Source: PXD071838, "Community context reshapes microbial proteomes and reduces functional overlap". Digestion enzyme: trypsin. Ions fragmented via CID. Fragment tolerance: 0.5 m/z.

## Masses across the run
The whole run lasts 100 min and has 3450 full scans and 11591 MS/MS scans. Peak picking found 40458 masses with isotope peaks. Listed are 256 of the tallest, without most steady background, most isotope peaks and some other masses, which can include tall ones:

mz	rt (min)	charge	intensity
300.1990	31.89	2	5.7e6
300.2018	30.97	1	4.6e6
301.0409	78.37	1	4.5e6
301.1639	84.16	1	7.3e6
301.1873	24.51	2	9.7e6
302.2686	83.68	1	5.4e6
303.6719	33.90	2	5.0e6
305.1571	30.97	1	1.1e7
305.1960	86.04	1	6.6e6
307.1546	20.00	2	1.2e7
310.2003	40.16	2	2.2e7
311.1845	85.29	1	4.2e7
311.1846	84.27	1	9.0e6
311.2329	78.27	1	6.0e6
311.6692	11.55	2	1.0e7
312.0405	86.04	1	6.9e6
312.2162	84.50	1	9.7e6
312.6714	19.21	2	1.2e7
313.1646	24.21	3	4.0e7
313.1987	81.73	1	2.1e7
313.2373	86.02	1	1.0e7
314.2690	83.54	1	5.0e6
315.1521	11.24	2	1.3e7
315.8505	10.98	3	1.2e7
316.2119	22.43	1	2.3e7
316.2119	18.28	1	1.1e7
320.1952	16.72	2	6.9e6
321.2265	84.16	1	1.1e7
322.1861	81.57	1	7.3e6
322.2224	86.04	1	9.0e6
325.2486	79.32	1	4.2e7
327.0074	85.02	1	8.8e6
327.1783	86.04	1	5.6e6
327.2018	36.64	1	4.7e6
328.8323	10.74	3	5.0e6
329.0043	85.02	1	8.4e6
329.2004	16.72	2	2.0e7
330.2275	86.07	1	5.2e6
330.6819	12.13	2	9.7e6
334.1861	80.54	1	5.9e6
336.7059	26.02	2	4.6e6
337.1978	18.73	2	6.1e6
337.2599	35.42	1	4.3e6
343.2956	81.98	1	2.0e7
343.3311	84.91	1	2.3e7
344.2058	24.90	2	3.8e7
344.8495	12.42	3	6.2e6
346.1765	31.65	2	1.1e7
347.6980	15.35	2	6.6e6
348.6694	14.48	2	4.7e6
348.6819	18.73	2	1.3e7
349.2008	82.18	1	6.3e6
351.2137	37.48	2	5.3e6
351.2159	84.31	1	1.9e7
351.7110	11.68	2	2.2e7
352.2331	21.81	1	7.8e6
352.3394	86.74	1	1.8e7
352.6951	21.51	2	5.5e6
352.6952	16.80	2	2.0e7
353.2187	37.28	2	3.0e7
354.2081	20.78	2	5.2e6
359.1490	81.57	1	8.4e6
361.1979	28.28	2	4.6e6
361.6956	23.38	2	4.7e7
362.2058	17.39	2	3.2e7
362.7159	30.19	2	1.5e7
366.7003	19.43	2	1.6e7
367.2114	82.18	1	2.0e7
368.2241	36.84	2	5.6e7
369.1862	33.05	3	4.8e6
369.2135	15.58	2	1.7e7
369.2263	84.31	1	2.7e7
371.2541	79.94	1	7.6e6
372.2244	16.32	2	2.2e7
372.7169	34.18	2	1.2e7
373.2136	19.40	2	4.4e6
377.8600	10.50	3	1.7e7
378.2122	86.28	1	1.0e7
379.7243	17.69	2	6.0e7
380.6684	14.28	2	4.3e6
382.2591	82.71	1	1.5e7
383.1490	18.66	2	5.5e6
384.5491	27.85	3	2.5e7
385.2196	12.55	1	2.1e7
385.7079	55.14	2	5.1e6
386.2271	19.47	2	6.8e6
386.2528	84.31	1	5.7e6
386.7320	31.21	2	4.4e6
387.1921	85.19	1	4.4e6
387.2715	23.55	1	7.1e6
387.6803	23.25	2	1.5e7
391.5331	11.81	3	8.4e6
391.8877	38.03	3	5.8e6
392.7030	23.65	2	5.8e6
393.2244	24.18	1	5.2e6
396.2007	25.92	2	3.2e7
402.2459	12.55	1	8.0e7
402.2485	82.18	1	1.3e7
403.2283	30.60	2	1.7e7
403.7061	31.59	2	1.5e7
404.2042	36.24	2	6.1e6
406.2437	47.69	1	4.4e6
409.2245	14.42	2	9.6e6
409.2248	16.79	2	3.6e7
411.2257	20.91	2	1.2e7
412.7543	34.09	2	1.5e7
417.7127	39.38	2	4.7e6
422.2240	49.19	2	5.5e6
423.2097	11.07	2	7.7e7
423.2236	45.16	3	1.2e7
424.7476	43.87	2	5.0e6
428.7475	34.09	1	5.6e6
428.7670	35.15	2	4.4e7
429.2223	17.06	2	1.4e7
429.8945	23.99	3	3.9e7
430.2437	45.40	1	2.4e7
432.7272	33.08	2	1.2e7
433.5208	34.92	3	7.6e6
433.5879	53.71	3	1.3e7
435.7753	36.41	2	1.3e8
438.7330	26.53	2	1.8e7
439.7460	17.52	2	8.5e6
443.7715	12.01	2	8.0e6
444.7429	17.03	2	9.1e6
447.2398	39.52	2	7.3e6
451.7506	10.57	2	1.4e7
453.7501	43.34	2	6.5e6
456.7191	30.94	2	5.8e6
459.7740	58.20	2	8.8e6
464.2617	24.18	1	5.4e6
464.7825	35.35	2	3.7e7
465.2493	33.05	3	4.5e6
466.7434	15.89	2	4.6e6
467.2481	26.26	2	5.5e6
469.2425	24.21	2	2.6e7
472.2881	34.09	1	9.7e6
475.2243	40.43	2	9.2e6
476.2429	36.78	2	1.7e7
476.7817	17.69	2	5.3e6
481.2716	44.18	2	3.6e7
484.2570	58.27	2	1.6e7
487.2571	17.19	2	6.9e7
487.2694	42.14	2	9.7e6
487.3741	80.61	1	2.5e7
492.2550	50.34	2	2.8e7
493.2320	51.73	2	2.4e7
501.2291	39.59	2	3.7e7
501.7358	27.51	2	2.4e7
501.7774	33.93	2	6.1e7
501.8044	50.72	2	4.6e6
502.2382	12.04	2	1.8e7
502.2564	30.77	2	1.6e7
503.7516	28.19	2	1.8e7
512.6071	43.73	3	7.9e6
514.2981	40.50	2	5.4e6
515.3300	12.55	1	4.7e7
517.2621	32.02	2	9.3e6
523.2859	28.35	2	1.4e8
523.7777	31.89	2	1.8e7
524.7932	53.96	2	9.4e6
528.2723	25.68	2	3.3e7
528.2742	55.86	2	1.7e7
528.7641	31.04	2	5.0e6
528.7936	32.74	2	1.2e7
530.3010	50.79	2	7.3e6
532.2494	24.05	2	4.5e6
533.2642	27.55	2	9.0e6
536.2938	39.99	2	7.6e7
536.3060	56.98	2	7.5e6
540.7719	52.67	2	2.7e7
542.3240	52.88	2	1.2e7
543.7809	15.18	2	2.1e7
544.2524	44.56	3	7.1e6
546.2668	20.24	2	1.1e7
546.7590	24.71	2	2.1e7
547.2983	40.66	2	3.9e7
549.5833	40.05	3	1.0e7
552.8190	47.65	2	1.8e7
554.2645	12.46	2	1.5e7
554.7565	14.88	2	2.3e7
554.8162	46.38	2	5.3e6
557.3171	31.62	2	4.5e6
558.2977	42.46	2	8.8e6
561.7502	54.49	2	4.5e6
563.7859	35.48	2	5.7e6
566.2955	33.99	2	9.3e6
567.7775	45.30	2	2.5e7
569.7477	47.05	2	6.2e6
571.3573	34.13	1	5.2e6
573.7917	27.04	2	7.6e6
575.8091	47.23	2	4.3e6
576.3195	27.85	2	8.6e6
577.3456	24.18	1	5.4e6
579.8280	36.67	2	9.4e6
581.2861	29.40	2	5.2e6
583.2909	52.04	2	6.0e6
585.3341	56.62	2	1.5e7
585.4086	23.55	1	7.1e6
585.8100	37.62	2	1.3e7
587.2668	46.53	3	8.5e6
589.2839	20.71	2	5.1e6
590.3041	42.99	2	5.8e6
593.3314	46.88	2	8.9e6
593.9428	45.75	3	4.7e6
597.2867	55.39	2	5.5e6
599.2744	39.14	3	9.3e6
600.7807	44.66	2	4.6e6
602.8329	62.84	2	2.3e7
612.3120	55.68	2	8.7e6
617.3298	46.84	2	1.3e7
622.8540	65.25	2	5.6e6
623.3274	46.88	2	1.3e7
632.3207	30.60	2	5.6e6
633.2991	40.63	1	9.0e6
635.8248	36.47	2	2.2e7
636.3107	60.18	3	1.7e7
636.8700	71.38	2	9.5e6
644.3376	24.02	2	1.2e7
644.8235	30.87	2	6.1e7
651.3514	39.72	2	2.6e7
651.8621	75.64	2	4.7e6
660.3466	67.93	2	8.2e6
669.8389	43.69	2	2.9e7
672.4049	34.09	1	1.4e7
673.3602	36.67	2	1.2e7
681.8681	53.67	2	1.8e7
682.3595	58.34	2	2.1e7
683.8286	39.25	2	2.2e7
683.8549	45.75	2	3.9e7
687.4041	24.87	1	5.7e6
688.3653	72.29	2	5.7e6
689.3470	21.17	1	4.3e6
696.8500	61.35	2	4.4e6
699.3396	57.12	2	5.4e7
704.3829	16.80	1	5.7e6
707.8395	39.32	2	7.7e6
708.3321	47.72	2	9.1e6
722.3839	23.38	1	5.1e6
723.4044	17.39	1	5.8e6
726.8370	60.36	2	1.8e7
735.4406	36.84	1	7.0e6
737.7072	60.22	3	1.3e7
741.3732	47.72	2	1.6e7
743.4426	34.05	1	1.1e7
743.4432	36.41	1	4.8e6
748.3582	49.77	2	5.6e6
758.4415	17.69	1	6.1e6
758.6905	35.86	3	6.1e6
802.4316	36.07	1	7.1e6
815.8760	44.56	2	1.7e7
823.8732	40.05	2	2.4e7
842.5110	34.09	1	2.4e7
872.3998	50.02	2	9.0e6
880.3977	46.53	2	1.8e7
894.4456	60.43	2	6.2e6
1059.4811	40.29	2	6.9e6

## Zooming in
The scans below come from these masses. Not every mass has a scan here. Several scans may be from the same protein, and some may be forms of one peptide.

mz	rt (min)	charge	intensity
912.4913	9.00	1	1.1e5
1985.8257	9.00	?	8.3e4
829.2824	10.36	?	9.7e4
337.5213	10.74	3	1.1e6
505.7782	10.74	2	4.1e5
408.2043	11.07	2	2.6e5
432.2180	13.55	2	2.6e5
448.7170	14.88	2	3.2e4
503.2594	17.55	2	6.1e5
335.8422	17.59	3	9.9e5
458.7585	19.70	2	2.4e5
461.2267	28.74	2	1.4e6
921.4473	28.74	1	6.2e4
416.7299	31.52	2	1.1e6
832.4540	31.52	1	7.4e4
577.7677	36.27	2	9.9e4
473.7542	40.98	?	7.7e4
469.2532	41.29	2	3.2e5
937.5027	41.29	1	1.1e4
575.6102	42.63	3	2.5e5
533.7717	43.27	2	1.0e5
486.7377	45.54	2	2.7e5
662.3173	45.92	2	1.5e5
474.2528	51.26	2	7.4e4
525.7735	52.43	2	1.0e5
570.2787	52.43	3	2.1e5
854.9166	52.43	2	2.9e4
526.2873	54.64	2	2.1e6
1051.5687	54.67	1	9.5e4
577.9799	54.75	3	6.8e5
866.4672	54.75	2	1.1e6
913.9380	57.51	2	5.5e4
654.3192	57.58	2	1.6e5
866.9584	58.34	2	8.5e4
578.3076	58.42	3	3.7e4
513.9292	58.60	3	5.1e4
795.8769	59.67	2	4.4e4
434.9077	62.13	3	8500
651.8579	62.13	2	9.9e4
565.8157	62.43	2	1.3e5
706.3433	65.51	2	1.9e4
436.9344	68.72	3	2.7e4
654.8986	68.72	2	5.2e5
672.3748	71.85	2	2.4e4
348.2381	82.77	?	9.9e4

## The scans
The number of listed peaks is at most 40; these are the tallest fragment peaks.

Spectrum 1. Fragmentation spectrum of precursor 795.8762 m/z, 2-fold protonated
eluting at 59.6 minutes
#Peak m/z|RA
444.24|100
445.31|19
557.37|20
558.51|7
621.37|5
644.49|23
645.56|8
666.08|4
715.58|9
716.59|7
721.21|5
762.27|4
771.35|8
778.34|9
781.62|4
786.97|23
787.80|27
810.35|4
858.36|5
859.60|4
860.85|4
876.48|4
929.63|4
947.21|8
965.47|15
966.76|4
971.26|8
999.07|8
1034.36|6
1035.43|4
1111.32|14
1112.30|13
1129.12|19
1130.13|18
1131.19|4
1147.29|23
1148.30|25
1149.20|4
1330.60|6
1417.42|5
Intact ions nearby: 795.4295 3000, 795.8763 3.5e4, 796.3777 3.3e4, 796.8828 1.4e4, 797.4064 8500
Ions assigned: 444.24 is y4; 557.37 is y5 +L; 644.49 is y6 +S; 715.58 is y7 +A; 965.47 is y9 +YS; 1330.60 is y12 +SDY; 666.08 is y12^2; 876.48 is b7; 947.21 is b8 +A; 1034.36 is b9 +S; 1147.29 is b10 +L; 771.35 is b6-H2O; 858.36 is b7-H2O; 786.97 is precursor-H2O^2; 787.80 is precursor-NH3^2; 558.51 is y5 isotope; 645.56 is y6 isotope; 1035.43 is b9 isotope
Proposed sequence: IFSDYYSASLPGDR
ID confidence: good
Source protein: alpha-galactosidase (SAMN02745229_01503, A0A1M5YI90, Butyrivibrio fibrisolvens)

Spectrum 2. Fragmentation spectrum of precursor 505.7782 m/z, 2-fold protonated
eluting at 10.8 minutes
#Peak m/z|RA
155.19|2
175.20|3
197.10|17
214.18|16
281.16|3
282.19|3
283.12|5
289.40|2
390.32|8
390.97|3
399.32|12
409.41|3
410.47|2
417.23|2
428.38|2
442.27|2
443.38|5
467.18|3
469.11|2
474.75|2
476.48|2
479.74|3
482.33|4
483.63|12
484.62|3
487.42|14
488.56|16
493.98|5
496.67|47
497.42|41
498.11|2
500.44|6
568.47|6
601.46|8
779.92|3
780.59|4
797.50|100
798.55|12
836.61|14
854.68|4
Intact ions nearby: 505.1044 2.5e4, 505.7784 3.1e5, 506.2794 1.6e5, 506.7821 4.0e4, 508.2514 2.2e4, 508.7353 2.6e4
Ions assigned: 175.20 is y1 +R; 289.40 is y2 +N; 443.38 is y4 +PG; 500.44 is y5 +G; 601.46 is y6 +T; 797.50 is y8 +PV; 399.32 is y8^2; 214.18 is b2 +GR; 568.47 is b6; 836.61 is b9 +PGN; 482.33 is y5-H2O; 780.59 is y8-NH3; 390.32 is y8-H2O^2; 197.10 is b2-NH3; 496.67 is precursor-H2O^2; 798.55 is y8 isotope
Proposed sequence: GRPVTGPGNR
ID confidence: firm
Source protein: DNA-directed RNA polymerase subunit beta' (rpoC, A0A1M5ZRN0, Butyrivibrio fibrisolvens)

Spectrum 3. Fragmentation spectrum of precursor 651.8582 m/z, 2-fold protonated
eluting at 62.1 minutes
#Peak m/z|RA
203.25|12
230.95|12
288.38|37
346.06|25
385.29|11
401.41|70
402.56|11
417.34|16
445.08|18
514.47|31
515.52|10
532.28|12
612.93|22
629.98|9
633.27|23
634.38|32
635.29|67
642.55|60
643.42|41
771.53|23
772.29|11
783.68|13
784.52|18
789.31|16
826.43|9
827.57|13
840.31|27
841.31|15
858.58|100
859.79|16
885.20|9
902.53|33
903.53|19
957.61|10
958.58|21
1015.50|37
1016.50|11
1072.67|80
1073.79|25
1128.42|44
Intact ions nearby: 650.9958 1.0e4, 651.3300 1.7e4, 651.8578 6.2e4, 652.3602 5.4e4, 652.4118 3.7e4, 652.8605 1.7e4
Ions assigned: 288.38 is y2 +IR; 401.41 is y3 +I; 514.47 is y4 +L; 771.53 is y6 +QE; 858.58 is y7 +S; 957.61 is y8 +V; 1072.67 is y9 +D; 230.95 is b2 +MV; 346.06 is b3 +D; 445.08 is b4 +V; 532.28 is b5 +S; 789.31 is b7 +QE; 902.53 is b8 +L; 1015.50 is b9 +I; 1128.42 is b10 +I; 203.25 is a2; 417.34 is a4; 642.55 is precursor-H2O^2; 402.56 is y3 isotope; 515.52 is y4 isotope; 903.53 is b8 isotope; 1016.50 is b9 isotope; 1073.79 is y9 isotope
Proposed sequence: MVDVSQELIIR
ID confidence: firm
Source protein: DNA-directed RNA polymerase subunit beta' (rpoC, A0A1M5ZRN0, Butyrivibrio fibrisolvens)

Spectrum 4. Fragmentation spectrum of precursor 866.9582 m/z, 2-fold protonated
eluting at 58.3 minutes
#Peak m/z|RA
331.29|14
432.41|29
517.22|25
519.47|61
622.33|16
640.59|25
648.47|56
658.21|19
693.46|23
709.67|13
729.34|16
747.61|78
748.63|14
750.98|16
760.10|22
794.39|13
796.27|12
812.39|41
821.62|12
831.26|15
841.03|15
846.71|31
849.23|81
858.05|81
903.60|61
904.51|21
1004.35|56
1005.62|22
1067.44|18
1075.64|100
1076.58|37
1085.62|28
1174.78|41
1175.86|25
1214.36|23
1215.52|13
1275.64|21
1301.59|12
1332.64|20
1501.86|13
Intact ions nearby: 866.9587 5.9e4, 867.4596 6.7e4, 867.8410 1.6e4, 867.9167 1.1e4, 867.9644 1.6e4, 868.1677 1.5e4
Ions assigned: 331.29 is y3 +VGR; 432.41 is y4 +T; 519.47 is y5 +S; 648.47 is y6 +Q(+0.98); 747.61 is y7 +V; 846.71 is y8 +V; 903.60 is y9 +G; 1004.35 is y10 +T; 1075.64 is y11 +A; 1174.78 is y12 +V; 1275.64 is y13 +T; 1332.64 is y14 +G; 760.10 is y16^2 +AD; 729.34 is b8; 1085.62 is b12; 1301.59 is b14 +Q(+0.98)S; 1501.86 is b16 +TV; 750.98 is y16-H2O^2; 640.59 is b7-H2O; 812.39 is b9-H2O; 658.21 is b7 or y14-H2O^2; 858.05 is precursor-H2O^2; 748.63 is y7 isotope; 904.51 is y9 isotope; 1076.58 is y11 isotope; 1175.86 is y12 isotope
Proposed sequence: TLADGTVATGVVQ(+0.98)STVGR
ID confidence: firm
Source protein: DNA-directed RNA polymerase subunit beta' (rpoC, A0A1M5ZRN0, Butyrivibrio fibrisolvens)

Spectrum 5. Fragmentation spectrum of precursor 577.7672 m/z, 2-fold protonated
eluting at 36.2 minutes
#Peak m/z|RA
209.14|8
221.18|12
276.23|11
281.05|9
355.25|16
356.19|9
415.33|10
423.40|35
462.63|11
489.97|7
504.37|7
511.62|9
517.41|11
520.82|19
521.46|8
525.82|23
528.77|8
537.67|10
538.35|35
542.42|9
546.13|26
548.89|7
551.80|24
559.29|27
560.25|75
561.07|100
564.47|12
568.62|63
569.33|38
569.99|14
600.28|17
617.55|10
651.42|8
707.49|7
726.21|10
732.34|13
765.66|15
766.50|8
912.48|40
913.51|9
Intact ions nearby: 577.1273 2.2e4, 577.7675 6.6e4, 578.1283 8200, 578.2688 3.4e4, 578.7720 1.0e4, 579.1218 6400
Ions assigned: 276.23 is y2 +TR; 423.40 is y3 +F; 538.35 is y4 +D; 651.42 is y5 +L; 912.48 is y7 +M(+15.99)N; 520.82 is y8^2 +Q; 504.37 is b4; 732.34 is b6 +LD; 600.28 is b5-NH3; 568.62 is precursor-H2O^2; 913.51 is y7 isotope
Proposed sequence: NQM(+15.99)NLDFTR
ID confidence: firm
Source protein: alpha-galactosidase (SAMN02745229_01503, A0A1M5YI90, Butyrivibrio fibrisolvens)

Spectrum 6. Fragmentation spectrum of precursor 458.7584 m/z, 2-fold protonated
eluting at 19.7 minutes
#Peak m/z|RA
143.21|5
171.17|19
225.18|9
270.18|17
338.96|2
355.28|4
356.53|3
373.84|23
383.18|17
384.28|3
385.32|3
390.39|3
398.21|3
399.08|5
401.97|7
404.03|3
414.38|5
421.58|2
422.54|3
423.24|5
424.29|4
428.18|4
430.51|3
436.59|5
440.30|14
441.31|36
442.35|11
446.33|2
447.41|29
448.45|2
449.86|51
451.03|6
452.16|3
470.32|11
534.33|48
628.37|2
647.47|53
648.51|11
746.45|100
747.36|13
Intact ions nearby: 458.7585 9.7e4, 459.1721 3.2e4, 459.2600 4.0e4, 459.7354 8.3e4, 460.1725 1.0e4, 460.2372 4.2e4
Ions assigned: 390.39 is y3 +NEK; 447.41 is y4 +G; 534.33 is y5 +S; 647.47 is y6 +I; 746.45 is y7 +V; 373.84 is y7^2; 423.24 is y8^2 +V; 171.17 is b2 +AV; 270.18 is b3 +V; 383.18 is b4 +I; 470.32 is b5 +S; 143.21 is a2; 355.28 is a4; 449.86 is precursor-H2O^2; 384.28 is b4 isotope; 448.45 is y4 isotope; 648.51 is y6 isotope; 747.36 is y7 isotope
Proposed sequence: AVVISGNEK
ID confidence: firm
Source protein: alpha-galactosidase (SAMN02745229_01503, A0A1M5YI90, Butyrivibrio fibrisolvens)

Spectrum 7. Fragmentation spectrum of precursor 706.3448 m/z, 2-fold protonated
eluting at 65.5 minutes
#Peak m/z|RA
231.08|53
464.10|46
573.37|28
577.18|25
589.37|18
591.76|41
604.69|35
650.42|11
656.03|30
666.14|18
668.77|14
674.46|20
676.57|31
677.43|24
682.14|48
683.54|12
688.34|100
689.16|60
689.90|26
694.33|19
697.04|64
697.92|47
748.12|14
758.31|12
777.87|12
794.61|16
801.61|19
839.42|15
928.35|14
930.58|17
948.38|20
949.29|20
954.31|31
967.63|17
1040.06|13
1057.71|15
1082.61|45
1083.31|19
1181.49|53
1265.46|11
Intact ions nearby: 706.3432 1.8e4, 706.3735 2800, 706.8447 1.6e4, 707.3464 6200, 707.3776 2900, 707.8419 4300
Ions assigned: 464.10 is y4; 577.18 is y5 +I; 676.57 is y6 +V; 839.42 is y7 +Y; 954.31 is y8 +D; 1082.61 is y9 +Q; 1181.49 is y10 +V; 591.76 is y10^2; 656.03 is y11^2 +E; 231.08 is b2 +TE; 573.37 is b5 +VQD; 948.38 is b8 +YVI; 1265.46 is b11 +DAM; 697.04 is precursor-H2O^2
Proposed sequence: TEVQDYVIDAMK
ID confidence: firm
Source protein: alpha-galactosidase (SAMN02745229_01503, A0A1M5YI90, Butyrivibrio fibrisolvens)

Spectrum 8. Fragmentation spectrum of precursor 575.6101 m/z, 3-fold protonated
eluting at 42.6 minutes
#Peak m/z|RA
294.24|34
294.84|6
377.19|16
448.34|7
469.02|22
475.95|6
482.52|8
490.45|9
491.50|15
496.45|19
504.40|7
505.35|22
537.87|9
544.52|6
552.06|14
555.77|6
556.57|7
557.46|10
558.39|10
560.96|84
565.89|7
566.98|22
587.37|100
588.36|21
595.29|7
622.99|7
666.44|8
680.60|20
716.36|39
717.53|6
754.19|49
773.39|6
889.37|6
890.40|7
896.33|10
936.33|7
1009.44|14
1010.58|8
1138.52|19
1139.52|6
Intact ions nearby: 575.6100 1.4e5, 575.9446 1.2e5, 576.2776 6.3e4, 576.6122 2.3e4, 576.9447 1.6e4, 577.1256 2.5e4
Ions assigned: 377.19 is y3 +SDR; 490.45 is y4 +L; 587.37 is y5 +P; 294.24 is y5^2; 716.36 is y6 +E; 622.99 is y11^2; 680.60 is y12^2 +D; 754.19 is y13^2 +M(+15.99); 552.06 is y14^3 +F; 896.33 is b8; 1009.44 is b9 +I; 505.35 is b9^2; 1138.52 is b10 +E; 496.45 is b9-H2O^2; 560.96 is b10-H2O^2; 588.36 is y5 isotope; 717.53 is y6 isotope; 1010.58 is b9 isotope; 1139.52 is b10 isotope
Proposed sequence: AFM(+15.99)DGKETIEPLSDR
ID confidence: firm
Source protein: DNA-directed RNA polymerase subunit beta' (rpoC, A0A1M5ZRN0, Butyrivibrio fibrisolvens)

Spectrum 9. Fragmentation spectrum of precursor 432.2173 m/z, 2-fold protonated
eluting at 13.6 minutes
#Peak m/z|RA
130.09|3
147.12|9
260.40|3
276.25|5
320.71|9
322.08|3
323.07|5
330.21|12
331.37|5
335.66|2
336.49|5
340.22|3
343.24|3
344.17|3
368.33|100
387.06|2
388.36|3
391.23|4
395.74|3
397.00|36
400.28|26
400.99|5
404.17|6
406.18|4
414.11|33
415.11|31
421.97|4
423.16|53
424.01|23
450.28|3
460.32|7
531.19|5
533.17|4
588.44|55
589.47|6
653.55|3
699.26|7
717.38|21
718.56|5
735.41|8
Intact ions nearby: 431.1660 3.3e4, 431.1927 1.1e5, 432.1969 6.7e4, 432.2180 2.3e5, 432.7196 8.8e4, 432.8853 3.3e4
Ions assigned: 147.12 is y1 +K; 460.32 is y4 +EAI; 588.44 is y6 +GA; 735.41 is y7 +M(+15.99); 368.33 is y7^2; 397.00 is y8^2 +G; 276.25 is b3 +AGM(+15.99); 404.17 is b5 +GA; 533.17 is b6 +E; 717.38 is b8 +AI; 130.09 is y1-NH3; 699.26 is b8-H2O; 423.16 is precursor-H2O^2; 589.47 is y6 isotope; 718.56 is b8 isotope
Proposed sequence: AGM(+15.99)GAEAIK
ID confidence: firm
Source protein: DNA-directed RNA polymerase subunit beta' (rpoC, A0A1M5ZRN0, Butyrivibrio fibrisolvens)

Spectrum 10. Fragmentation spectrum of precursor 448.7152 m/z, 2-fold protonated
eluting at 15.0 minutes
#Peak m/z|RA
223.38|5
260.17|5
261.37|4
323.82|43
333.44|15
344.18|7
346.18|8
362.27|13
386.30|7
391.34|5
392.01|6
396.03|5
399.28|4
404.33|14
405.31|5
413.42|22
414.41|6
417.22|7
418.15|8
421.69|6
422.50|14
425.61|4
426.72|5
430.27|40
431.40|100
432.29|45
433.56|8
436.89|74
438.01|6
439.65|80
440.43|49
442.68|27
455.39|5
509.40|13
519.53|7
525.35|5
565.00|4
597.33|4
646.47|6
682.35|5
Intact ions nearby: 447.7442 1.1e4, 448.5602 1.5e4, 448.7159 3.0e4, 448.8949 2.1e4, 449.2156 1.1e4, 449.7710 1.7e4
Ions assigned: 362.27 is y3 +TNK; 509.40 is y4 +F; 646.47 is y5 +H; 323.82 is y5^2; 439.65 is precursor-H2O^2
Proposed sequence: SYHFTNK
ID confidence: fair
Source protein: alpha-galactosidase (SAMN02745229_01503, A0A1M5YI90, Butyrivibrio fibrisolvens), if the peptide is right

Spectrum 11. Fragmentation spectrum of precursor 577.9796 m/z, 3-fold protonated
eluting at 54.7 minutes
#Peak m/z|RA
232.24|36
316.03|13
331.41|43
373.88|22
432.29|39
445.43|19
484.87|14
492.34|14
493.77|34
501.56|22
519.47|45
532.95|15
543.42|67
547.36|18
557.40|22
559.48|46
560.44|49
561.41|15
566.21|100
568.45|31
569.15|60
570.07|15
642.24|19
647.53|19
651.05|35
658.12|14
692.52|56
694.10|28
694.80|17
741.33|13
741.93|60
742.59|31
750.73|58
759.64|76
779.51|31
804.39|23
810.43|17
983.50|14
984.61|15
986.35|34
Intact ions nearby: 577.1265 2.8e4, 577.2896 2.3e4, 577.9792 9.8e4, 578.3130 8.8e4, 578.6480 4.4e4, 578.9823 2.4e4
Against scan 4, this peptide measures about 0.98 Da lighter. The peaks in common include scan 4's y3, y4, y5 and y16^2.
Ions assigned: 232.24 is y2 +GR; 331.41 is y3 +V; 432.29 is y4 +T; 519.47 is y5 +S; 647.53 is y6 +Q; 373.88 is y7^2 +V; 759.64 is y16^2; 559.48 is b6; 493.77 is b11^2; 543.42 is b12^2 +V; 651.05 is b14^2 +QS; 779.51 is b17^2 +TVG; 484.87 is b11-H2O^2; 642.24 is b14-H2O^2; 692.52 is b15-H2O^2
Proposed sequence: TLADGTVATGVVQSTVGR
ID confidence: firm
Source protein: DNA-directed RNA polymerase subunit beta' (rpoC, A0A1M5ZRN0, Butyrivibrio fibrisolvens)

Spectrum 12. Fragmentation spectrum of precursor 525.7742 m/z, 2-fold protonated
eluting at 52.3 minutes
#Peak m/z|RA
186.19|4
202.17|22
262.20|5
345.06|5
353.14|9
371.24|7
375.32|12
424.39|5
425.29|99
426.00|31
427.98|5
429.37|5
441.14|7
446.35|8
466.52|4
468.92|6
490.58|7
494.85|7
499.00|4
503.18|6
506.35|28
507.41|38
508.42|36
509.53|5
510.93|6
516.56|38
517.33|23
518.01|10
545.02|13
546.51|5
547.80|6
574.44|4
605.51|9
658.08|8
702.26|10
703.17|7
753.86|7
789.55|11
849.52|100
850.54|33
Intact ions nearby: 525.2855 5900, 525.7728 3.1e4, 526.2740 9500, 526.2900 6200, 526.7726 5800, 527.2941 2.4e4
Ions assigned: 262.20 is y2 +SR; 375.32 is y3 +I; 506.35 is y4 +M; 605.51 is y5 +V; 849.52 is y7 +PF; 425.29 is y7^2; 202.17 is b2 +SN; 446.35 is b4 +PF; 789.55 is b7 +VMI; 429.37 is b4-NH3; 516.56 is precursor-H2O^2; 850.54 is y7 isotope
Proposed sequence: SNPFVMISR
ID confidence: firm
Source protein: alpha-galactosidase (SAMN02745229_01503, A0A1M5YI90, Butyrivibrio fibrisolvens)

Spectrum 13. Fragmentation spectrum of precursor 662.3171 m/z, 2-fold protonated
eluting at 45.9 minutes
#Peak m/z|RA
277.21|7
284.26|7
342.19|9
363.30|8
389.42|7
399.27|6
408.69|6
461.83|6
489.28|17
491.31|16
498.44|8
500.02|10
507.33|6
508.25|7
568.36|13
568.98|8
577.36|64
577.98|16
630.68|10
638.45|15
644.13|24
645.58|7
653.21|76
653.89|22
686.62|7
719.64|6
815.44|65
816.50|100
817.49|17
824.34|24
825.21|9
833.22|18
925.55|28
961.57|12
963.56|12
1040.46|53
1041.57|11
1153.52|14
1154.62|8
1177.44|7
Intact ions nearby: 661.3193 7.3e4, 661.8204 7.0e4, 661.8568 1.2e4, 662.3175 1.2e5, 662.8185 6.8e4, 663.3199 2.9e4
Ions assigned: 363.30 is y3 +TDK; 491.31 is y4 +Q; 638.45 is y5 +M(+15.99); 824.34 is y6 +W; 925.55 is y7 +T; 1040.46 is y8 +D; 1153.52 is y9 +I; 577.36 is y9^2; 284.26 is b3 +AVI; 399.27 is b4 +D; 686.62 is b6 +TW; 833.22 is b7 +M(+15.99); 961.57 is b8 +Q; 1177.44 is b10 +TD; 568.36 is y9-H2O^2; 815.44 is b7-H2O; 653.21 is precursor-H2O^2; 825.21 is y6 isotope; 1041.57 is y8 isotope; 1154.62 is y9 isotope
Proposed sequence: AVIDTWM(+15.99)QTDK
ID confidence: firm
Source protein: DNA-directed RNA polymerase subunit beta' (rpoC, A0A1M5ZRN0, Butyrivibrio fibrisolvens)

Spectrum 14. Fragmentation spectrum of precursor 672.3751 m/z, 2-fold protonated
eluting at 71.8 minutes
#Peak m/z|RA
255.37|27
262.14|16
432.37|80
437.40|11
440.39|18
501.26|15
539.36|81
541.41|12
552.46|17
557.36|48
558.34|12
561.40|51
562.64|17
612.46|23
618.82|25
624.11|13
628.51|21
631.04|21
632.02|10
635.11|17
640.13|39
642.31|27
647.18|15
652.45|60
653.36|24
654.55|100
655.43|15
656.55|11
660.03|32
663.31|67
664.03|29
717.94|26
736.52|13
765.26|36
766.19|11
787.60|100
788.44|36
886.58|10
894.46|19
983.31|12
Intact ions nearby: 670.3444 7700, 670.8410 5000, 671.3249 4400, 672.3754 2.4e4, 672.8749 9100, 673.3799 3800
Ions assigned: 262.14 is y2 +DK; 432.37 is y4 +GL; 561.40 is y5 +E; 787.60 is y7 +LL; 886.58 is y8 +V; 557.36 is b5; 440.39 is b4-H2O; 539.36 is b5-H2O; 652.45 is b6-H2O; 894.46 is b8-H2O; 663.31 is precursor-H2O^2; 558.34 is b5 isotope; 653.36 is b6-H2O isotope; 788.44 is y7 isotope
Proposed sequence: ELTNVLLEGLDK
ID confidence: firm
Source protein: DNA-directed RNA polymerase subunit beta' (rpoC, A0A1M5ZRN0, Butyrivibrio fibrisolvens)

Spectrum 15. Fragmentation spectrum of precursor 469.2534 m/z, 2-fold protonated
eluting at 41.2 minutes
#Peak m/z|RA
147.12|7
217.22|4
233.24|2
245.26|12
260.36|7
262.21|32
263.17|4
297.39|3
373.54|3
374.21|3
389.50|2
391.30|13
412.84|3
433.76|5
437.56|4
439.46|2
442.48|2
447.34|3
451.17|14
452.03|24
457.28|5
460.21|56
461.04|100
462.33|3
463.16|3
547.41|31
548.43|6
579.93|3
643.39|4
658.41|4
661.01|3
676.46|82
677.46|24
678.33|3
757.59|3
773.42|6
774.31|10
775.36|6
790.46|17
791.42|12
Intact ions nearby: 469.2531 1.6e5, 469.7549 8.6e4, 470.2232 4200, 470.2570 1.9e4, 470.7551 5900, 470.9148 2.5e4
Ions assigned: 147.12 is y1 +K; 260.36 is y2 +L; 547.41 is y5 +SSL; 676.46 is y6 +E; 790.46 is y7 +N; 262.21 is b2 +FN; 391.30 is b3 +E; 678.33 is b6 +SSL; 658.41 is y6-H2O; 245.26 is b2-NH3; 374.21 is b3-NH3; 774.31 is b7-NH3; 548.43 is y5 isotope; 677.46 is y6 isotope; 775.36 is b7-NH3 isotope
Proposed sequence: FNESSLLK
ID confidence: firm
Source protein: alpha-galactosidase (SAMN02745229_01503, A0A1M5YI90, Butyrivibrio fibrisolvens)

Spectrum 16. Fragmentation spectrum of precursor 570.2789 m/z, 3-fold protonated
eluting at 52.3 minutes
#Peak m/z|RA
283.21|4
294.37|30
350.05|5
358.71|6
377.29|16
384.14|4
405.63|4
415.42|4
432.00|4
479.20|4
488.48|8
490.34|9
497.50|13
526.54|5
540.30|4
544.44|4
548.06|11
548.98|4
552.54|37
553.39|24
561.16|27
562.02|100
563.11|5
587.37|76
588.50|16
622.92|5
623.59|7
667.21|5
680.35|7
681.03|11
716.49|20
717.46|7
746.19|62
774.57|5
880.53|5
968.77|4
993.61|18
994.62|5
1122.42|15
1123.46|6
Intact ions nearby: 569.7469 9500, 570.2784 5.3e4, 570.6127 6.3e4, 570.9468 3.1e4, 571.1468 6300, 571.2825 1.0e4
Relative to scan 8, this peptide measures about 15.99 Da lighter. The peaks in common include scan 8's y3, y4, y5, y5^2, y6, y11^2 and y12^2. Moved by the same mass, divided by the ion's charge: scan 8's b8 to 880.53, b9 to 993.61, b9^2 to 497.50, y13^2 to 746.19.
Ions assigned: 377.29 is y3 +SDR; 490.34 is y4 +L; 587.37 is y5 +P; 294.37 is y5^2; 716.49 is y6 +E; 358.71 is y6^2; 415.42 is y7^2 +I; 622.92 is y11^2; 680.35 is y12^2 +D; 746.19 is y13^2 +M; 880.53 is b8; 993.61 is b9 +I; 497.50 is b9^2; 562.02 is b10^2 +E; 667.21 is b12^2 +PL; 488.48 is b9-H2O^2; 588.50 is y5 isotope; 717.46 is y6 isotope; 994.62 is b9 isotope
Proposed sequence: AFMDGKETIEPLSDR
ID confidence: firm
Source protein: DNA-directed RNA polymerase subunit beta' (rpoC, A0A1M5ZRN0, Butyrivibrio fibrisolvens)

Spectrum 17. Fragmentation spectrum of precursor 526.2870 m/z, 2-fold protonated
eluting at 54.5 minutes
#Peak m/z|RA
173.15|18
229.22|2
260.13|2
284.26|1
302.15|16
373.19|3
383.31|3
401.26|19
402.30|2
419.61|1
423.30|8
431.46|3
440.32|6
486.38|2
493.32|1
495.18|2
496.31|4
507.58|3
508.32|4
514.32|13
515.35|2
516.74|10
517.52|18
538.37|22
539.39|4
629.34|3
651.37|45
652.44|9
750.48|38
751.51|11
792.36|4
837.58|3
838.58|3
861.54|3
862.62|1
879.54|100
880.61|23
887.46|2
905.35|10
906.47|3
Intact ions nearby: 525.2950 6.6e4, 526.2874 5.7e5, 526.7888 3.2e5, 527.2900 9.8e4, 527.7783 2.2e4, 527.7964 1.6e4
Ions assigned: 423.30 is y3 +YIK; 538.37 is y4 +D; 651.37 is y5 +L; 750.48 is y6 +V; 879.54 is y7 +E; 440.32 is y7^2; 173.15 is b2 +TA; 302.15 is b3 +E; 401.26 is b4 +V; 514.32 is b5 +L; 629.34 is b6 +D; 792.36 is b7 +Y; 905.35 is b8 +I; 861.54 is y7-H2O; 284.26 is b3-H2O; 383.31 is b4-H2O; 496.31 is b5-H2O; 887.46 is b8-H2O; 373.19 is a4; 486.38 is a5; 517.52 is precursor-H2O^2; 402.30 is b4 isotope; 515.35 is b5 isotope; 539.39 is y4 isotope; 652.44 is y5 isotope; 751.51 is y6 isotope; 862.62 is y7-H2O isotope; 880.61 is y7 isotope; 906.47 is b8 isotope
Proposed sequence: TAEVLDYIK
ID confidence: firm
Source protein: DNA-directed RNA polymerase subunit beta' (rpoC, A0A1M5ZRN0, Butyrivibrio fibrisolvens)

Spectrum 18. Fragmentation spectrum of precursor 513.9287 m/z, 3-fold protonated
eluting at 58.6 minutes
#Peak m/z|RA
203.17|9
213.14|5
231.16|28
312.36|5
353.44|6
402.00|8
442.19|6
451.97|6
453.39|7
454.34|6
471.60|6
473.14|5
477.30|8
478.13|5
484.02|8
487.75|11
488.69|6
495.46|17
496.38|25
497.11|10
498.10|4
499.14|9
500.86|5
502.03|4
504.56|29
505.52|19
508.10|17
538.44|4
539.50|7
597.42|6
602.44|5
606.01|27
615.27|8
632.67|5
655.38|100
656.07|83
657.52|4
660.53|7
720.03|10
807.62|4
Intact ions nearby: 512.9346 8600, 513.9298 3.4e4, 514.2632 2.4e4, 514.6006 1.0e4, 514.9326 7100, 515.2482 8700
Relative to scan 7, this peptide measures about 128.09 Da heavier. Shared peaks include scan 7's b2. Shifted by that mass, divided by the ion's charge: scan 7's y10^2 to 655.38 (y11^2 here), y11^2 to 720.03 (y12^2 here).
Ions assigned: 477.30 is y4; 353.44 is y6^2 +ID; 484.02 is y8^2 +YV; 606.01 is y10^2 +QD; 655.38 is y11^2 +V; 720.03 is y12^2 +E; 231.16 is b2 +TE; 213.14 is b2-H2O; 203.17 is a2; 508.10 is precursor-H2O^3
Proposed sequence: TEVQDYVIDAMKK
ID confidence: good
Source protein: alpha-galactosidase (SAMN02745229_01503, A0A1M5YI90, Butyrivibrio fibrisolvens)

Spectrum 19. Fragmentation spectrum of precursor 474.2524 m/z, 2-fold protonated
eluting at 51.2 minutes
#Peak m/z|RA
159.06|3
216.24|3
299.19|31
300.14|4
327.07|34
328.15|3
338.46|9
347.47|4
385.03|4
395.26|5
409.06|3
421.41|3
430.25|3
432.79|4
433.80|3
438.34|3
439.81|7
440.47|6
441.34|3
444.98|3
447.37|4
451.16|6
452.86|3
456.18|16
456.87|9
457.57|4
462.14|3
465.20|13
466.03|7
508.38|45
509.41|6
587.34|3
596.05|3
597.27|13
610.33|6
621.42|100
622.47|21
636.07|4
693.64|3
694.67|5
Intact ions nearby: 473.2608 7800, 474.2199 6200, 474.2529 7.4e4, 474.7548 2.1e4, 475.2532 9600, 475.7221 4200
Ions assigned: 338.46 is y2 +YR; 451.16 is y3 +L; 508.38 is y4 +G; 621.42 is y5 +L; 327.07 is b2 +YY; 610.33 is b5 +LGL; 299.19 is a2; 465.20 is precursor-H2O^2; 509.41 is y4 isotope; 622.47 is y5 isotope
Proposed sequence: YYLGLYR
ID confidence: good
Source protein: alpha-galactosidase (SAMN02745229_01503, A0A1M5YI90, Butyrivibrio fibrisolvens)

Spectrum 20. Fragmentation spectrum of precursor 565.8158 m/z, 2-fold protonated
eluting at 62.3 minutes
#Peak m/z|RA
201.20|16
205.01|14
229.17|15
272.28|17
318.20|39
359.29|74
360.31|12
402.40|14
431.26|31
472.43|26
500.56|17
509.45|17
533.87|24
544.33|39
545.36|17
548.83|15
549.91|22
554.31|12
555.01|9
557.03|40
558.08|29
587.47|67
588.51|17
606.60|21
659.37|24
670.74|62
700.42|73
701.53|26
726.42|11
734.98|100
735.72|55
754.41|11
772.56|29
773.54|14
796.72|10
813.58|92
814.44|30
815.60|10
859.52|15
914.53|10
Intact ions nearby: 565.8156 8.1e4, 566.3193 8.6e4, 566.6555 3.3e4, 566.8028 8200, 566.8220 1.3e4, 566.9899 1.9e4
Ions assigned: 272.28 is y2 +PR; 359.29 is y3 +S; 472.43 is y4 +I; 587.47 is y5 +D; 700.42 is y6 +L; 813.58 is y7 +L; 205.01 is b2 +M(+15.99)G; 318.20 is b3 +L; 431.26 is b4 +L; 544.33 is b5 +L; 659.37 is b6 +D; 772.56 is b7 +I; 859.52 is b8 +S; 754.41 is b7-H2O; 557.03 is precursor-H2O^2; 360.31 is y3 isotope; 545.36 is b5 isotope; 588.51 is y5 isotope; 701.53 is y6 isotope; 773.54 is b7 isotope; 814.44 is y7 isotope
Proposed sequence: M(+15.99)GLLLDISPR
ID confidence: speculative
Next best: M(+15.99)GLILDISPR [speculative]; M(+15.99)GLILDLSPR [speculative]
The sequence fits with Ile and with Leu.
Source protein: DNA-directed RNA polymerase subunit beta' (rpoC, A0A1M5ZRN0, Butyrivibrio fibrisolvens)

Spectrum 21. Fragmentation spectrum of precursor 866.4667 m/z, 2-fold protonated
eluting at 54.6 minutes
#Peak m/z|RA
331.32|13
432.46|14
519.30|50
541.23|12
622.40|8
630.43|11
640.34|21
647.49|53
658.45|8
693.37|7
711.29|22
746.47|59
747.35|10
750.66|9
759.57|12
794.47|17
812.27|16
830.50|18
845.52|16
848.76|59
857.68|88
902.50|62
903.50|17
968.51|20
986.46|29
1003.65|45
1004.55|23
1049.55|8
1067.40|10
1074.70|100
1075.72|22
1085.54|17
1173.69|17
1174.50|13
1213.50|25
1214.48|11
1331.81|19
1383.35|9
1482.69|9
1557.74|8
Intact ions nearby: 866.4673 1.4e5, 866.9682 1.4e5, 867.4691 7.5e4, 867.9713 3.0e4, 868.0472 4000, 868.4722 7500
Same neutral mass as scan 11, in a different charge state and at about the same time. The peaks in common include scan 11's y3, y4, y5, y6 and y16^2.
Ions assigned: 331.32 is y3 +VGR; 432.46 is y4 +T; 519.30 is y5 +S; 647.49 is y6 +Q; 746.47 is y7 +V; 845.52 is y8 +V; 902.50 is y9 +G; 1003.65 is y10 +T; 1074.70 is y11 +A; 1173.69 is y12 +V; 1331.81 is y14 +GT; 759.57 is y16^2 +AD; 658.45 is b7; 830.50 is b9 +AT; 986.46 is b11 +GV; 1085.54 is b12 +V; 1213.50 is b13 +Q; 1557.74 is b17; 750.66 is y16-H2O^2; 541.23 is b6-H2O; 640.34 is b7-H2O; 711.29 is b8-H2O; 812.27 is b9-H2O; 968.51 is b11-H2O; 1482.69 is b16-H2O; 630.43 is a7 or y6-NH3; 857.68 is precursor-H2O^2; 747.35 is y7 isotope; 903.50 is y9 isotope; 1004.55 is y10 isotope; 1075.72 is y11 isotope; 1174.50 is y12 isotope; 1214.48 is b13 isotope
Proposed sequence: TLADGTVATGVVQSTVGR
ID confidence: firm
Source protein: DNA-directed RNA polymerase subunit beta' (rpoC, A0A1M5ZRN0, Butyrivibrio fibrisolvens)

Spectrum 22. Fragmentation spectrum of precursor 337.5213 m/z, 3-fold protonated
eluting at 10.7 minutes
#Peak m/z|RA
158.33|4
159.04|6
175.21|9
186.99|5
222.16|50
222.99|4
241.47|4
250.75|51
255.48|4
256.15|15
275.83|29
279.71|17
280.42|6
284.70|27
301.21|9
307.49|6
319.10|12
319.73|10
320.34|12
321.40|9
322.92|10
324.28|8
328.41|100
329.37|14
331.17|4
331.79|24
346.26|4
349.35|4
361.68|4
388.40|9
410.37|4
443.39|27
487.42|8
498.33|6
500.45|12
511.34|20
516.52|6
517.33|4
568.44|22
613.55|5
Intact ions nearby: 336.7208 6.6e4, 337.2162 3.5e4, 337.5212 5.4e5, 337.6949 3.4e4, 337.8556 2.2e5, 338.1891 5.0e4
The same neutral mass as scan 2, in a different charge state and at about the same time. Shared peaks include scan 2's b6, y1, y4 and y5.
Ions assigned: 175.21 is y1 +R; 346.26 is y3 +GN; 443.39 is y4 +P; 222.16 is y4^2; 500.45 is y5 +G; 250.75 is y5^2; 301.21 is y6^2 +T; 410.37 is b4; 511.34 is b5 +T; 256.15 is b5^2; 568.44 is b6 +G; 284.70 is b6^2; 328.41 is y3-H2O; 275.83 is b6-H2O^2; 324.28 is b7-H2O^2; 331.79 is precursor-H2O^3
Proposed sequence: GRPVTGPGNR
ID confidence: firm
Source protein: DNA-directed RNA polymerase subunit beta' (rpoC, A0A1M5ZRN0, Butyrivibrio fibrisolvens)

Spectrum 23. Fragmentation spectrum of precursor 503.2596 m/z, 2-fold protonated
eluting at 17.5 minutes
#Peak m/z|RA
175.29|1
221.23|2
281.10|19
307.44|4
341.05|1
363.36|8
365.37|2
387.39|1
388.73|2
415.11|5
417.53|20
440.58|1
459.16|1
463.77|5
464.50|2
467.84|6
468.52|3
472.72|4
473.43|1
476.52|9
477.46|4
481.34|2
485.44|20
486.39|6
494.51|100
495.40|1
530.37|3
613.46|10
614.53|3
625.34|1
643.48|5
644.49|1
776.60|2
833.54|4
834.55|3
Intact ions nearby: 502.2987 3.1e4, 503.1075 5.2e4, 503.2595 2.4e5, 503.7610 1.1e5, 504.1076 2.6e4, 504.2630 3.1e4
Ions assigned: 175.29 is y1 +R; 363.36 is y3 +ST; 476.52 is y4 +L; 613.46 is y5 +H; 307.44 is y5^2; 388.73 is y6^2 +Y; 833.54 is y7 +G; 417.53 is y7^2; 467.84 is y8^2 +T; 530.37 is b5; 643.48 is b6 +L; 494.51 is precursor-H2O^2; 477.46 is y4 isotope; 614.53 is y5 isotope; 644.49 is b6 isotope; 834.55 is y7 isotope
Proposed sequence: ATGYHLSTR
ID confidence: firm
Source protein: DNA-directed RNA polymerase subunit beta' (rpoC, A0A1M5ZRN0, Butyrivibrio fibrisolvens)

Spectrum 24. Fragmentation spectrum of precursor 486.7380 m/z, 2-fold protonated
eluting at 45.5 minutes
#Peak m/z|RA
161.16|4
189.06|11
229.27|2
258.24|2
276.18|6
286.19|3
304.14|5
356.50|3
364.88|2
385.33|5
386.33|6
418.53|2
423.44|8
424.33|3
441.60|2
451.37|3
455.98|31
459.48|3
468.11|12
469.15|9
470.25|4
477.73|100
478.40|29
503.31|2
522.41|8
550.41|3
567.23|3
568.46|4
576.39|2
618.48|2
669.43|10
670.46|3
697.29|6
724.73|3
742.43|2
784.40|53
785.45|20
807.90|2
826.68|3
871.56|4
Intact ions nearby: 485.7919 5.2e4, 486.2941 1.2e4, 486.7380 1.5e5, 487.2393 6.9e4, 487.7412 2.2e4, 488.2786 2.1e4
Ions assigned: 423.44 is y3 +FEK; 522.41 is y4 +V; 669.43 is y5 +F; 784.40 is y6 +D; 871.56 is y7 +S; 189.06 is b2 +TS; 304.14 is b3 +D; 451.37 is b4 +F; 550.41 is b5 +V; 697.29 is b6 +F; 258.24 is y2-H2O; 286.19 is b3-H2O; 161.16 is a2; 477.73 is precursor-H2O^2; 670.46 is y5 isotope; 785.45 is y6 isotope
Proposed sequence: TSDFVFEK
ID confidence: firm
Source protein: alpha-galactosidase (SAMN02745229_01503, A0A1M5YI90, Butyrivibrio fibrisolvens)

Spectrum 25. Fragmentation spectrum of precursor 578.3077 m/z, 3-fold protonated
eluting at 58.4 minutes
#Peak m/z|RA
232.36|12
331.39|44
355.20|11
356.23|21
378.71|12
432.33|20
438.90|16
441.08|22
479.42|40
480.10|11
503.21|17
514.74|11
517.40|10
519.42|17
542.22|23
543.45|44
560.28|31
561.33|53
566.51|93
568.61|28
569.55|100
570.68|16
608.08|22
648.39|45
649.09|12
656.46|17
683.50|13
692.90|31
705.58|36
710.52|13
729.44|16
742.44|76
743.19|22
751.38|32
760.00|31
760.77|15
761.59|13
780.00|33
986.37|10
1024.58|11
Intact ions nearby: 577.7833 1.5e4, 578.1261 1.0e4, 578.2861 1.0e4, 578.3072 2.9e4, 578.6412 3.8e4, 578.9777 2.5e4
Same neutral mass as scan 4, in a different charge state and at about the same time. Recurring here: scan 4's b8, y3, y4, y5, y6 and y16^2.
Ions assigned: 232.36 is y2 +GR; 331.39 is y3 +V; 432.33 is y4 +T; 519.42 is y5 +S; 648.39 is y6 +Q(+0.98); 503.21 is y10^2; 760.00 is y16^2; 729.44 is b8; 543.45 is b12^2; 608.08 is b13^2 +Q(+0.98); 751.38 is b16^2 +STV; 780.00 is b17^2 +G; 692.90 is b15-H2O^2; 742.44 is b16-H2O^2
Proposed sequence: TLADGTVATGVVQ(+0.98)STVGR
ID confidence: good
Source protein: DNA-directed RNA polymerase subunit beta' (rpoC, A0A1M5ZRN0, Butyrivibrio fibrisolvens)

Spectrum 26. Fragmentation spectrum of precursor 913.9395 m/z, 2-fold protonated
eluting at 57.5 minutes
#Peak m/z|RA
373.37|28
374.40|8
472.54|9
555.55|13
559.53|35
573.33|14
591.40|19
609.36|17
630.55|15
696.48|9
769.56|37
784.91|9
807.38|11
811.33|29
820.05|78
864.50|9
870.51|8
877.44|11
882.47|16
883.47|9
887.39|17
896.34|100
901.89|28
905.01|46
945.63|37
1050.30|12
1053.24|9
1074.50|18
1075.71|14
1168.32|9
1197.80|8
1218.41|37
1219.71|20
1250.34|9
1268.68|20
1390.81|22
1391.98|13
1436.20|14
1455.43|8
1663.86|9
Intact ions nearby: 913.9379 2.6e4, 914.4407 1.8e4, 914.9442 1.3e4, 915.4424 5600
Ions assigned: 373.37 is y3 +LLK; 472.54 is y4 +V; 559.53 is y5 +S; 630.55 is y6 +A; 945.63 is y9 +GEE; 1390.81 is y14; 769.56 is y15^2 +F; 820.05 is y16^2 +T; 609.36 is b6; 882.47 is b9 +GSE; 1268.68 is b13; 870.51 is y8-H2O; 591.40 is b6-H2O; 864.50 is b9-H2O; 905.01 is precursor-H2O^2; 374.40 is y3 isotope; 883.47 is b9 isotope; 1391.98 is y14 isotope
Proposed sequence: TSTFGDGSEGEEASVLLK
ID confidence: firm
Source protein: alpha-galactosidase (SAMN02745229_01503, A0A1M5YI90, Butyrivibrio fibrisolvens)

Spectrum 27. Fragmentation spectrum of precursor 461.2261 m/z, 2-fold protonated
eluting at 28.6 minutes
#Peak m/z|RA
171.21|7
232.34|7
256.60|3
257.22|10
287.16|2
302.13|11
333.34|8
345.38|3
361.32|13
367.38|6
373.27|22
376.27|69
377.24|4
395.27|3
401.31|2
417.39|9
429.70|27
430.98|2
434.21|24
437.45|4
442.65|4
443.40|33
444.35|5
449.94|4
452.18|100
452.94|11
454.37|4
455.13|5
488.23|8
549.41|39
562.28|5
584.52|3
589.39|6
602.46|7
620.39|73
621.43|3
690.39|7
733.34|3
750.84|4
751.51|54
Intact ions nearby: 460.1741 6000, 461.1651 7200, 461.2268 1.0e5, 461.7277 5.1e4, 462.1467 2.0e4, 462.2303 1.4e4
Ions assigned: 232.34 is y2 +GR; 333.34 is y3 +T; 434.21 is y4 +T; 549.41 is y5 +D; 620.39 is y6 +A; 751.51 is y7 +M; 376.27 is y7^2; 171.21 is b2 +GL; 302.13 is b3 +M; 373.27 is b4 +A; 488.23 is b5 +D; 589.39 is b6 +T; 690.39 is b7 +T; 417.39 is y4-NH3; 602.46 is y6-H2O; 733.34 is y7-H2O; 452.18 is precursor-H2O^2; 621.43 is y6 isotope
Proposed sequence: GLMADTTGR
ID confidence: firm
Source protein: DNA-directed RNA polymerase subunit beta' (rpoC, A0A1M5ZRN0, Butyrivibrio fibrisolvens)

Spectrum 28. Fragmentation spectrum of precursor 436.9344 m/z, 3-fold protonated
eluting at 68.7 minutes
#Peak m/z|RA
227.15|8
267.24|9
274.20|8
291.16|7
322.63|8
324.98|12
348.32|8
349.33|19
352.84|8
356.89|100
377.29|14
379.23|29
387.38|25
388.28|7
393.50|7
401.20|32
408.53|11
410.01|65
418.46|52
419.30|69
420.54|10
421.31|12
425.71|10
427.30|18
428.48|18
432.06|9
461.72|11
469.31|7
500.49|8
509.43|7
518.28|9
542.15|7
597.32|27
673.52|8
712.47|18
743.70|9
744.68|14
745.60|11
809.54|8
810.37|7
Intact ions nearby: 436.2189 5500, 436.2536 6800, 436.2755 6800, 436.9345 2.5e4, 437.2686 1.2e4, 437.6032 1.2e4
Ions assigned: 274.20 is y2 +VR; 387.38 is y3 +I; 500.49 is y4 +I; 712.47 is y6 +PD; 356.89 is y6^2; 542.15 is y10^2; 227.15 is b2 +LL; 469.31 is b4 +EL; 597.32 is b6 +GA; 809.54 is b8 +PD; 461.72 is b9^2 +I; 518.28 is b10^2 +I; 388.28 is y3 isotope
Proposed sequence: LLELGAPDIIVR
ID confidence: firm
Source protein: DNA-directed RNA polymerase subunit beta' (rpoC, A0A1M5ZRN0, Butyrivibrio fibrisolvens)

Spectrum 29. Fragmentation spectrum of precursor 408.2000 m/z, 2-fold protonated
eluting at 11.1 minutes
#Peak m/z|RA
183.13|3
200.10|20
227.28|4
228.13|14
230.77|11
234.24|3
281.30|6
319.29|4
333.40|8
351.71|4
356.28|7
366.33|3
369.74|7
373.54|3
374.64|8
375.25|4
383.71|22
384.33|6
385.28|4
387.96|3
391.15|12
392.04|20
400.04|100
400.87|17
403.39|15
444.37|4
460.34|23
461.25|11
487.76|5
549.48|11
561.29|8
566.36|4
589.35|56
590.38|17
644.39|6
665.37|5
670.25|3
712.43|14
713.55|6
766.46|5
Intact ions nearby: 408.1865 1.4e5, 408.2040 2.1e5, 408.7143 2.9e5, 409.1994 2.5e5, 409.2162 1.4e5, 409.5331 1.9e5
Ions assigned: none made
Proposed sequence: none found

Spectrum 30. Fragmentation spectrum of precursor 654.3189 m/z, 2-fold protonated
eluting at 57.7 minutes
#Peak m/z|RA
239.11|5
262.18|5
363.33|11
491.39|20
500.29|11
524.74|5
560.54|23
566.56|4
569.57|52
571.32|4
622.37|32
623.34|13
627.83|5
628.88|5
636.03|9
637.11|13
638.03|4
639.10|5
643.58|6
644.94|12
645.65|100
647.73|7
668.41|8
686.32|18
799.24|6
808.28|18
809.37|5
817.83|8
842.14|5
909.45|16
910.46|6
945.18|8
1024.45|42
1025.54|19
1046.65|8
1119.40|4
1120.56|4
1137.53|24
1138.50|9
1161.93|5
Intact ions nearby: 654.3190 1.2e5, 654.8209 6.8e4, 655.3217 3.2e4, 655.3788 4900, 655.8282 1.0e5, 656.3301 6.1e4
Compared with scan 13, the neutral mass is about 16.00 Da lighter. Recurring here: that scan's b6, y3 and y4. Moved by the same mass: that scan's y5 to 622.37, y6 to 808.28, y7 to 909.45, y8 to 1024.45, y9 to 1137.53.
Ions assigned: 262.18 is y2 +DK; 363.33 is y3 +T; 491.39 is y4 +Q; 622.37 is y5 +M; 808.28 is y6 +W; 909.45 is y7 +T; 1024.45 is y8 +D; 1137.53 is y9 +I; 569.57 is y9^2; 500.29 is b5; 686.32 is b6 +W; 1046.65 is b9 +MQT; 1119.40 is y9-H2O; 560.54 is y9-H2O^2; 668.41 is b6-H2O; 799.24 is b7-H2O; 645.65 is precursor-H2O^2; 623.34 is y5 isotope; 809.37 is y6 isotope; 910.46 is y7 isotope; 1025.54 is y8 isotope; 1138.50 is y9 isotope
Proposed sequence: AVIDTWMQTDK
ID confidence: firm
Source protein: DNA-directed RNA polymerase subunit beta' (rpoC, A0A1M5ZRN0, Butyrivibrio fibrisolvens)

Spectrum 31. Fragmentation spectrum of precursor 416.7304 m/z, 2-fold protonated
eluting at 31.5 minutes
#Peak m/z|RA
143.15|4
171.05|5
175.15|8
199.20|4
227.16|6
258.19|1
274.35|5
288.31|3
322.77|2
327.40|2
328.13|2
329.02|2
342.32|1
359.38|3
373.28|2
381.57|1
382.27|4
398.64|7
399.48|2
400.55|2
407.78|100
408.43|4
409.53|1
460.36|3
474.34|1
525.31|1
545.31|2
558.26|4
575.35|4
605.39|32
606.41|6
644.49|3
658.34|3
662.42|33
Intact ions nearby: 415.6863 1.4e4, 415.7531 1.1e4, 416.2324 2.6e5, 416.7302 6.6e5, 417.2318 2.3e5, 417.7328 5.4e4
Ions assigned: 175.15 is y1 +R; 359.38 is y3 +AL; 460.36 is y4 +T; 575.35 is y5 +D; 662.42 is y6 +S; 171.05 is b2 +GL; 545.31 is b6; 658.34 is b7 +L; 558.26 is y5-NH3; 644.49 is y6-H2O; 143.15 is a2; 407.78 is precursor-H2O^2
Proposed sequence: GLSDTALR
ID confidence: firm
Source protein: DNA-directed RNA polymerase subunit beta' (rpoC, A0A1M5ZRN0, Butyrivibrio fibrisolvens)

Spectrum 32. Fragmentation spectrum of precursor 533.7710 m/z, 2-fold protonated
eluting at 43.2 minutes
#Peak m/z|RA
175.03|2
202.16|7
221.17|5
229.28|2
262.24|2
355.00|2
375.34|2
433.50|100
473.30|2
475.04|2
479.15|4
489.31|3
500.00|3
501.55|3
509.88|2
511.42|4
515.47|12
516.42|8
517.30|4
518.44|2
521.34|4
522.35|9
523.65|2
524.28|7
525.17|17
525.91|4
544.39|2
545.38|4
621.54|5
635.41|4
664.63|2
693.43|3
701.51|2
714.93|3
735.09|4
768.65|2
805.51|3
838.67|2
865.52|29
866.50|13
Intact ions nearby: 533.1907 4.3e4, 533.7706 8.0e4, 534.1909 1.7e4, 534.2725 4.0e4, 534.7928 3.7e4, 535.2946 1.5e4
Relative to scan 12, the neutral mass is about 15.99 Da heavier. Recurring here: that scan's b2, y2 and y3. Moved by the same mass, divided by the ion's charge: that scan's b7 to 805.51, y4 to 522.35, y5 to 621.54, y7 to 865.52, y7^2 to 433.50.
Ions assigned: 262.24 is y2 +SR; 375.34 is y3 +I; 522.35 is y4 +M(+15.99); 621.54 is y5 +V; 865.52 is y7 +PF; 433.50 is y7^2; 202.16 is b2 +SN; 545.38 is b5 +PFV; 805.51 is b7 +M(+15.99)I; 525.17 is precursor-H2O^2; 866.50 is y7 isotope
Proposed sequence: SNPFVM(+15.99)ISR
ID confidence: firm
Source protein: alpha-galactosidase (SAMN02745229_01503, A0A1M5YI90, Butyrivibrio fibrisolvens)

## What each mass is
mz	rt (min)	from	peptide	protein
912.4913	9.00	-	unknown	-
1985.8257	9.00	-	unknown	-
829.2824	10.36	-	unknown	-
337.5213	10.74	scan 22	GRPVTGPGNR	rpoC
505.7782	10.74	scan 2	GRPVTGPGNR	rpoC
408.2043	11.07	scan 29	unknown	-
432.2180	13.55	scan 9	AGM(+15.99)GAEAIK	rpoC
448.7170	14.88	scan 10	SYHFTNK (uncertain)	alpha-galactosidase (A0A1M5YI90), if the peptide is right
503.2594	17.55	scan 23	ATGYHLSTR	rpoC
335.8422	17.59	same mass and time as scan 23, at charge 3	ATGYHLSTR	rpoC
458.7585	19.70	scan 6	AVVISGNEK	alpha-galactosidase (A0A1M5YI90)
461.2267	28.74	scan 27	GLMADTTGR	rpoC
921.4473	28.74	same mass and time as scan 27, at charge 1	GLMADTTGR	rpoC
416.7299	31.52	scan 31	GLSDTALR	rpoC
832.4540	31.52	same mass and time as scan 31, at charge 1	GLSDTALR	rpoC
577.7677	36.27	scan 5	NQM(+15.99)NLDFTR	alpha-galactosidase (A0A1M5YI90)
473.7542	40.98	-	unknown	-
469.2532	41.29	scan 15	FNESSLLK	alpha-galactosidase (A0A1M5YI90)
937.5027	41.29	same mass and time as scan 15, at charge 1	FNESSLLK	alpha-galactosidase (A0A1M5YI90)
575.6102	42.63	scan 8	AFM(+15.99)DGKETIEPLSDR	rpoC
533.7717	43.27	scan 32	SNPFVM(+15.99)ISR	alpha-galactosidase (A0A1M5YI90)
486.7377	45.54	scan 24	TSDFVFEK	alpha-galactosidase (A0A1M5YI90)
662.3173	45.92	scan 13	AVIDTWM(+15.99)QTDK	rpoC
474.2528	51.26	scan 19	YYLGLYR	alpha-galactosidase (A0A1M5YI90)
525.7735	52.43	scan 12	SNPFVMISR	alpha-galactosidase (A0A1M5YI90)
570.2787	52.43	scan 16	AFMDGKETIEPLSDR	rpoC
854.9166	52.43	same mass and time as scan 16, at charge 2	AFMDGKETIEPLSDR	rpoC
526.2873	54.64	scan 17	TAEVLDYIK	rpoC
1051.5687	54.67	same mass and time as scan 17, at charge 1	TAEVLDYIK	rpoC
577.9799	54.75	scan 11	TLADGTVATGVVQSTVGR	rpoC
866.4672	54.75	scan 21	TLADGTVATGVVQSTVGR	rpoC
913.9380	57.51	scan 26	TSTFGDGSEGEEASVLLK	alpha-galactosidase (A0A1M5YI90)
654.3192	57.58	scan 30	AVIDTWMQTDK	rpoC
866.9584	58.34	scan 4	TLADGTVATGVVQ(+0.98)STVGR	rpoC
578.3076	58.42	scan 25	TLADGTVATGVVQ(+0.98)STVGR	rpoC
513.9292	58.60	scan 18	TEVQDYVIDAMKK	alpha-galactosidase (A0A1M5YI90)
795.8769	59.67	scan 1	IFSDYYSASLPGDR	alpha-galactosidase (A0A1M5YI90)
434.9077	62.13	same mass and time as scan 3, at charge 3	MVDVSQELIIR	rpoC
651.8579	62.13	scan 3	MVDVSQELIIR	rpoC
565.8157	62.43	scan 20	M(+15.99)GLLLDISPR (I or L uncertain)	rpoC
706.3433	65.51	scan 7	TEVQDYVIDAMK	alpha-galactosidase (A0A1M5YI90)
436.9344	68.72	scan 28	LLELGAPDIIVR	rpoC
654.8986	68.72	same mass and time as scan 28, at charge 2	LLELGAPDIIVR	rpoC
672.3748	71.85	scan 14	ELTNVLLEGLDK	rpoC
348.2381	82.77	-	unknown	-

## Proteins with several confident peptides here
- Scans 1, 5, 6, 7, 12, 15, 18, 19, 24, 26 and 32: 10 peptides of alpha-galactosidase (SAMN02745229_01503, A0A1M5YI90, Butyrivibrio fibrisolvens). These scans cover residues 49-66, 125-132, 197-205, 262-270, 377-384, 478-499, 516-529 and 537-543 of its 813 residues. Scan 10 may belong here too.
- Scans 2, 3, 4, 8, 9, 11, 13, 14, 16, 17, 20, 21, 22, 23, 25, 27, 28, 30 and 31: 13 peptides of DNA-directed RNA polymerase subunit beta' (rpoC, A0A1M5ZRN0, Butyrivibrio fibrisolvens). These scans cover residues 136-145, 190-198, 293-304, 324-333, 566-583, 635-652, 699-721, 748-756, 785-792, 803-813 and 831-845 of its 1242 residues.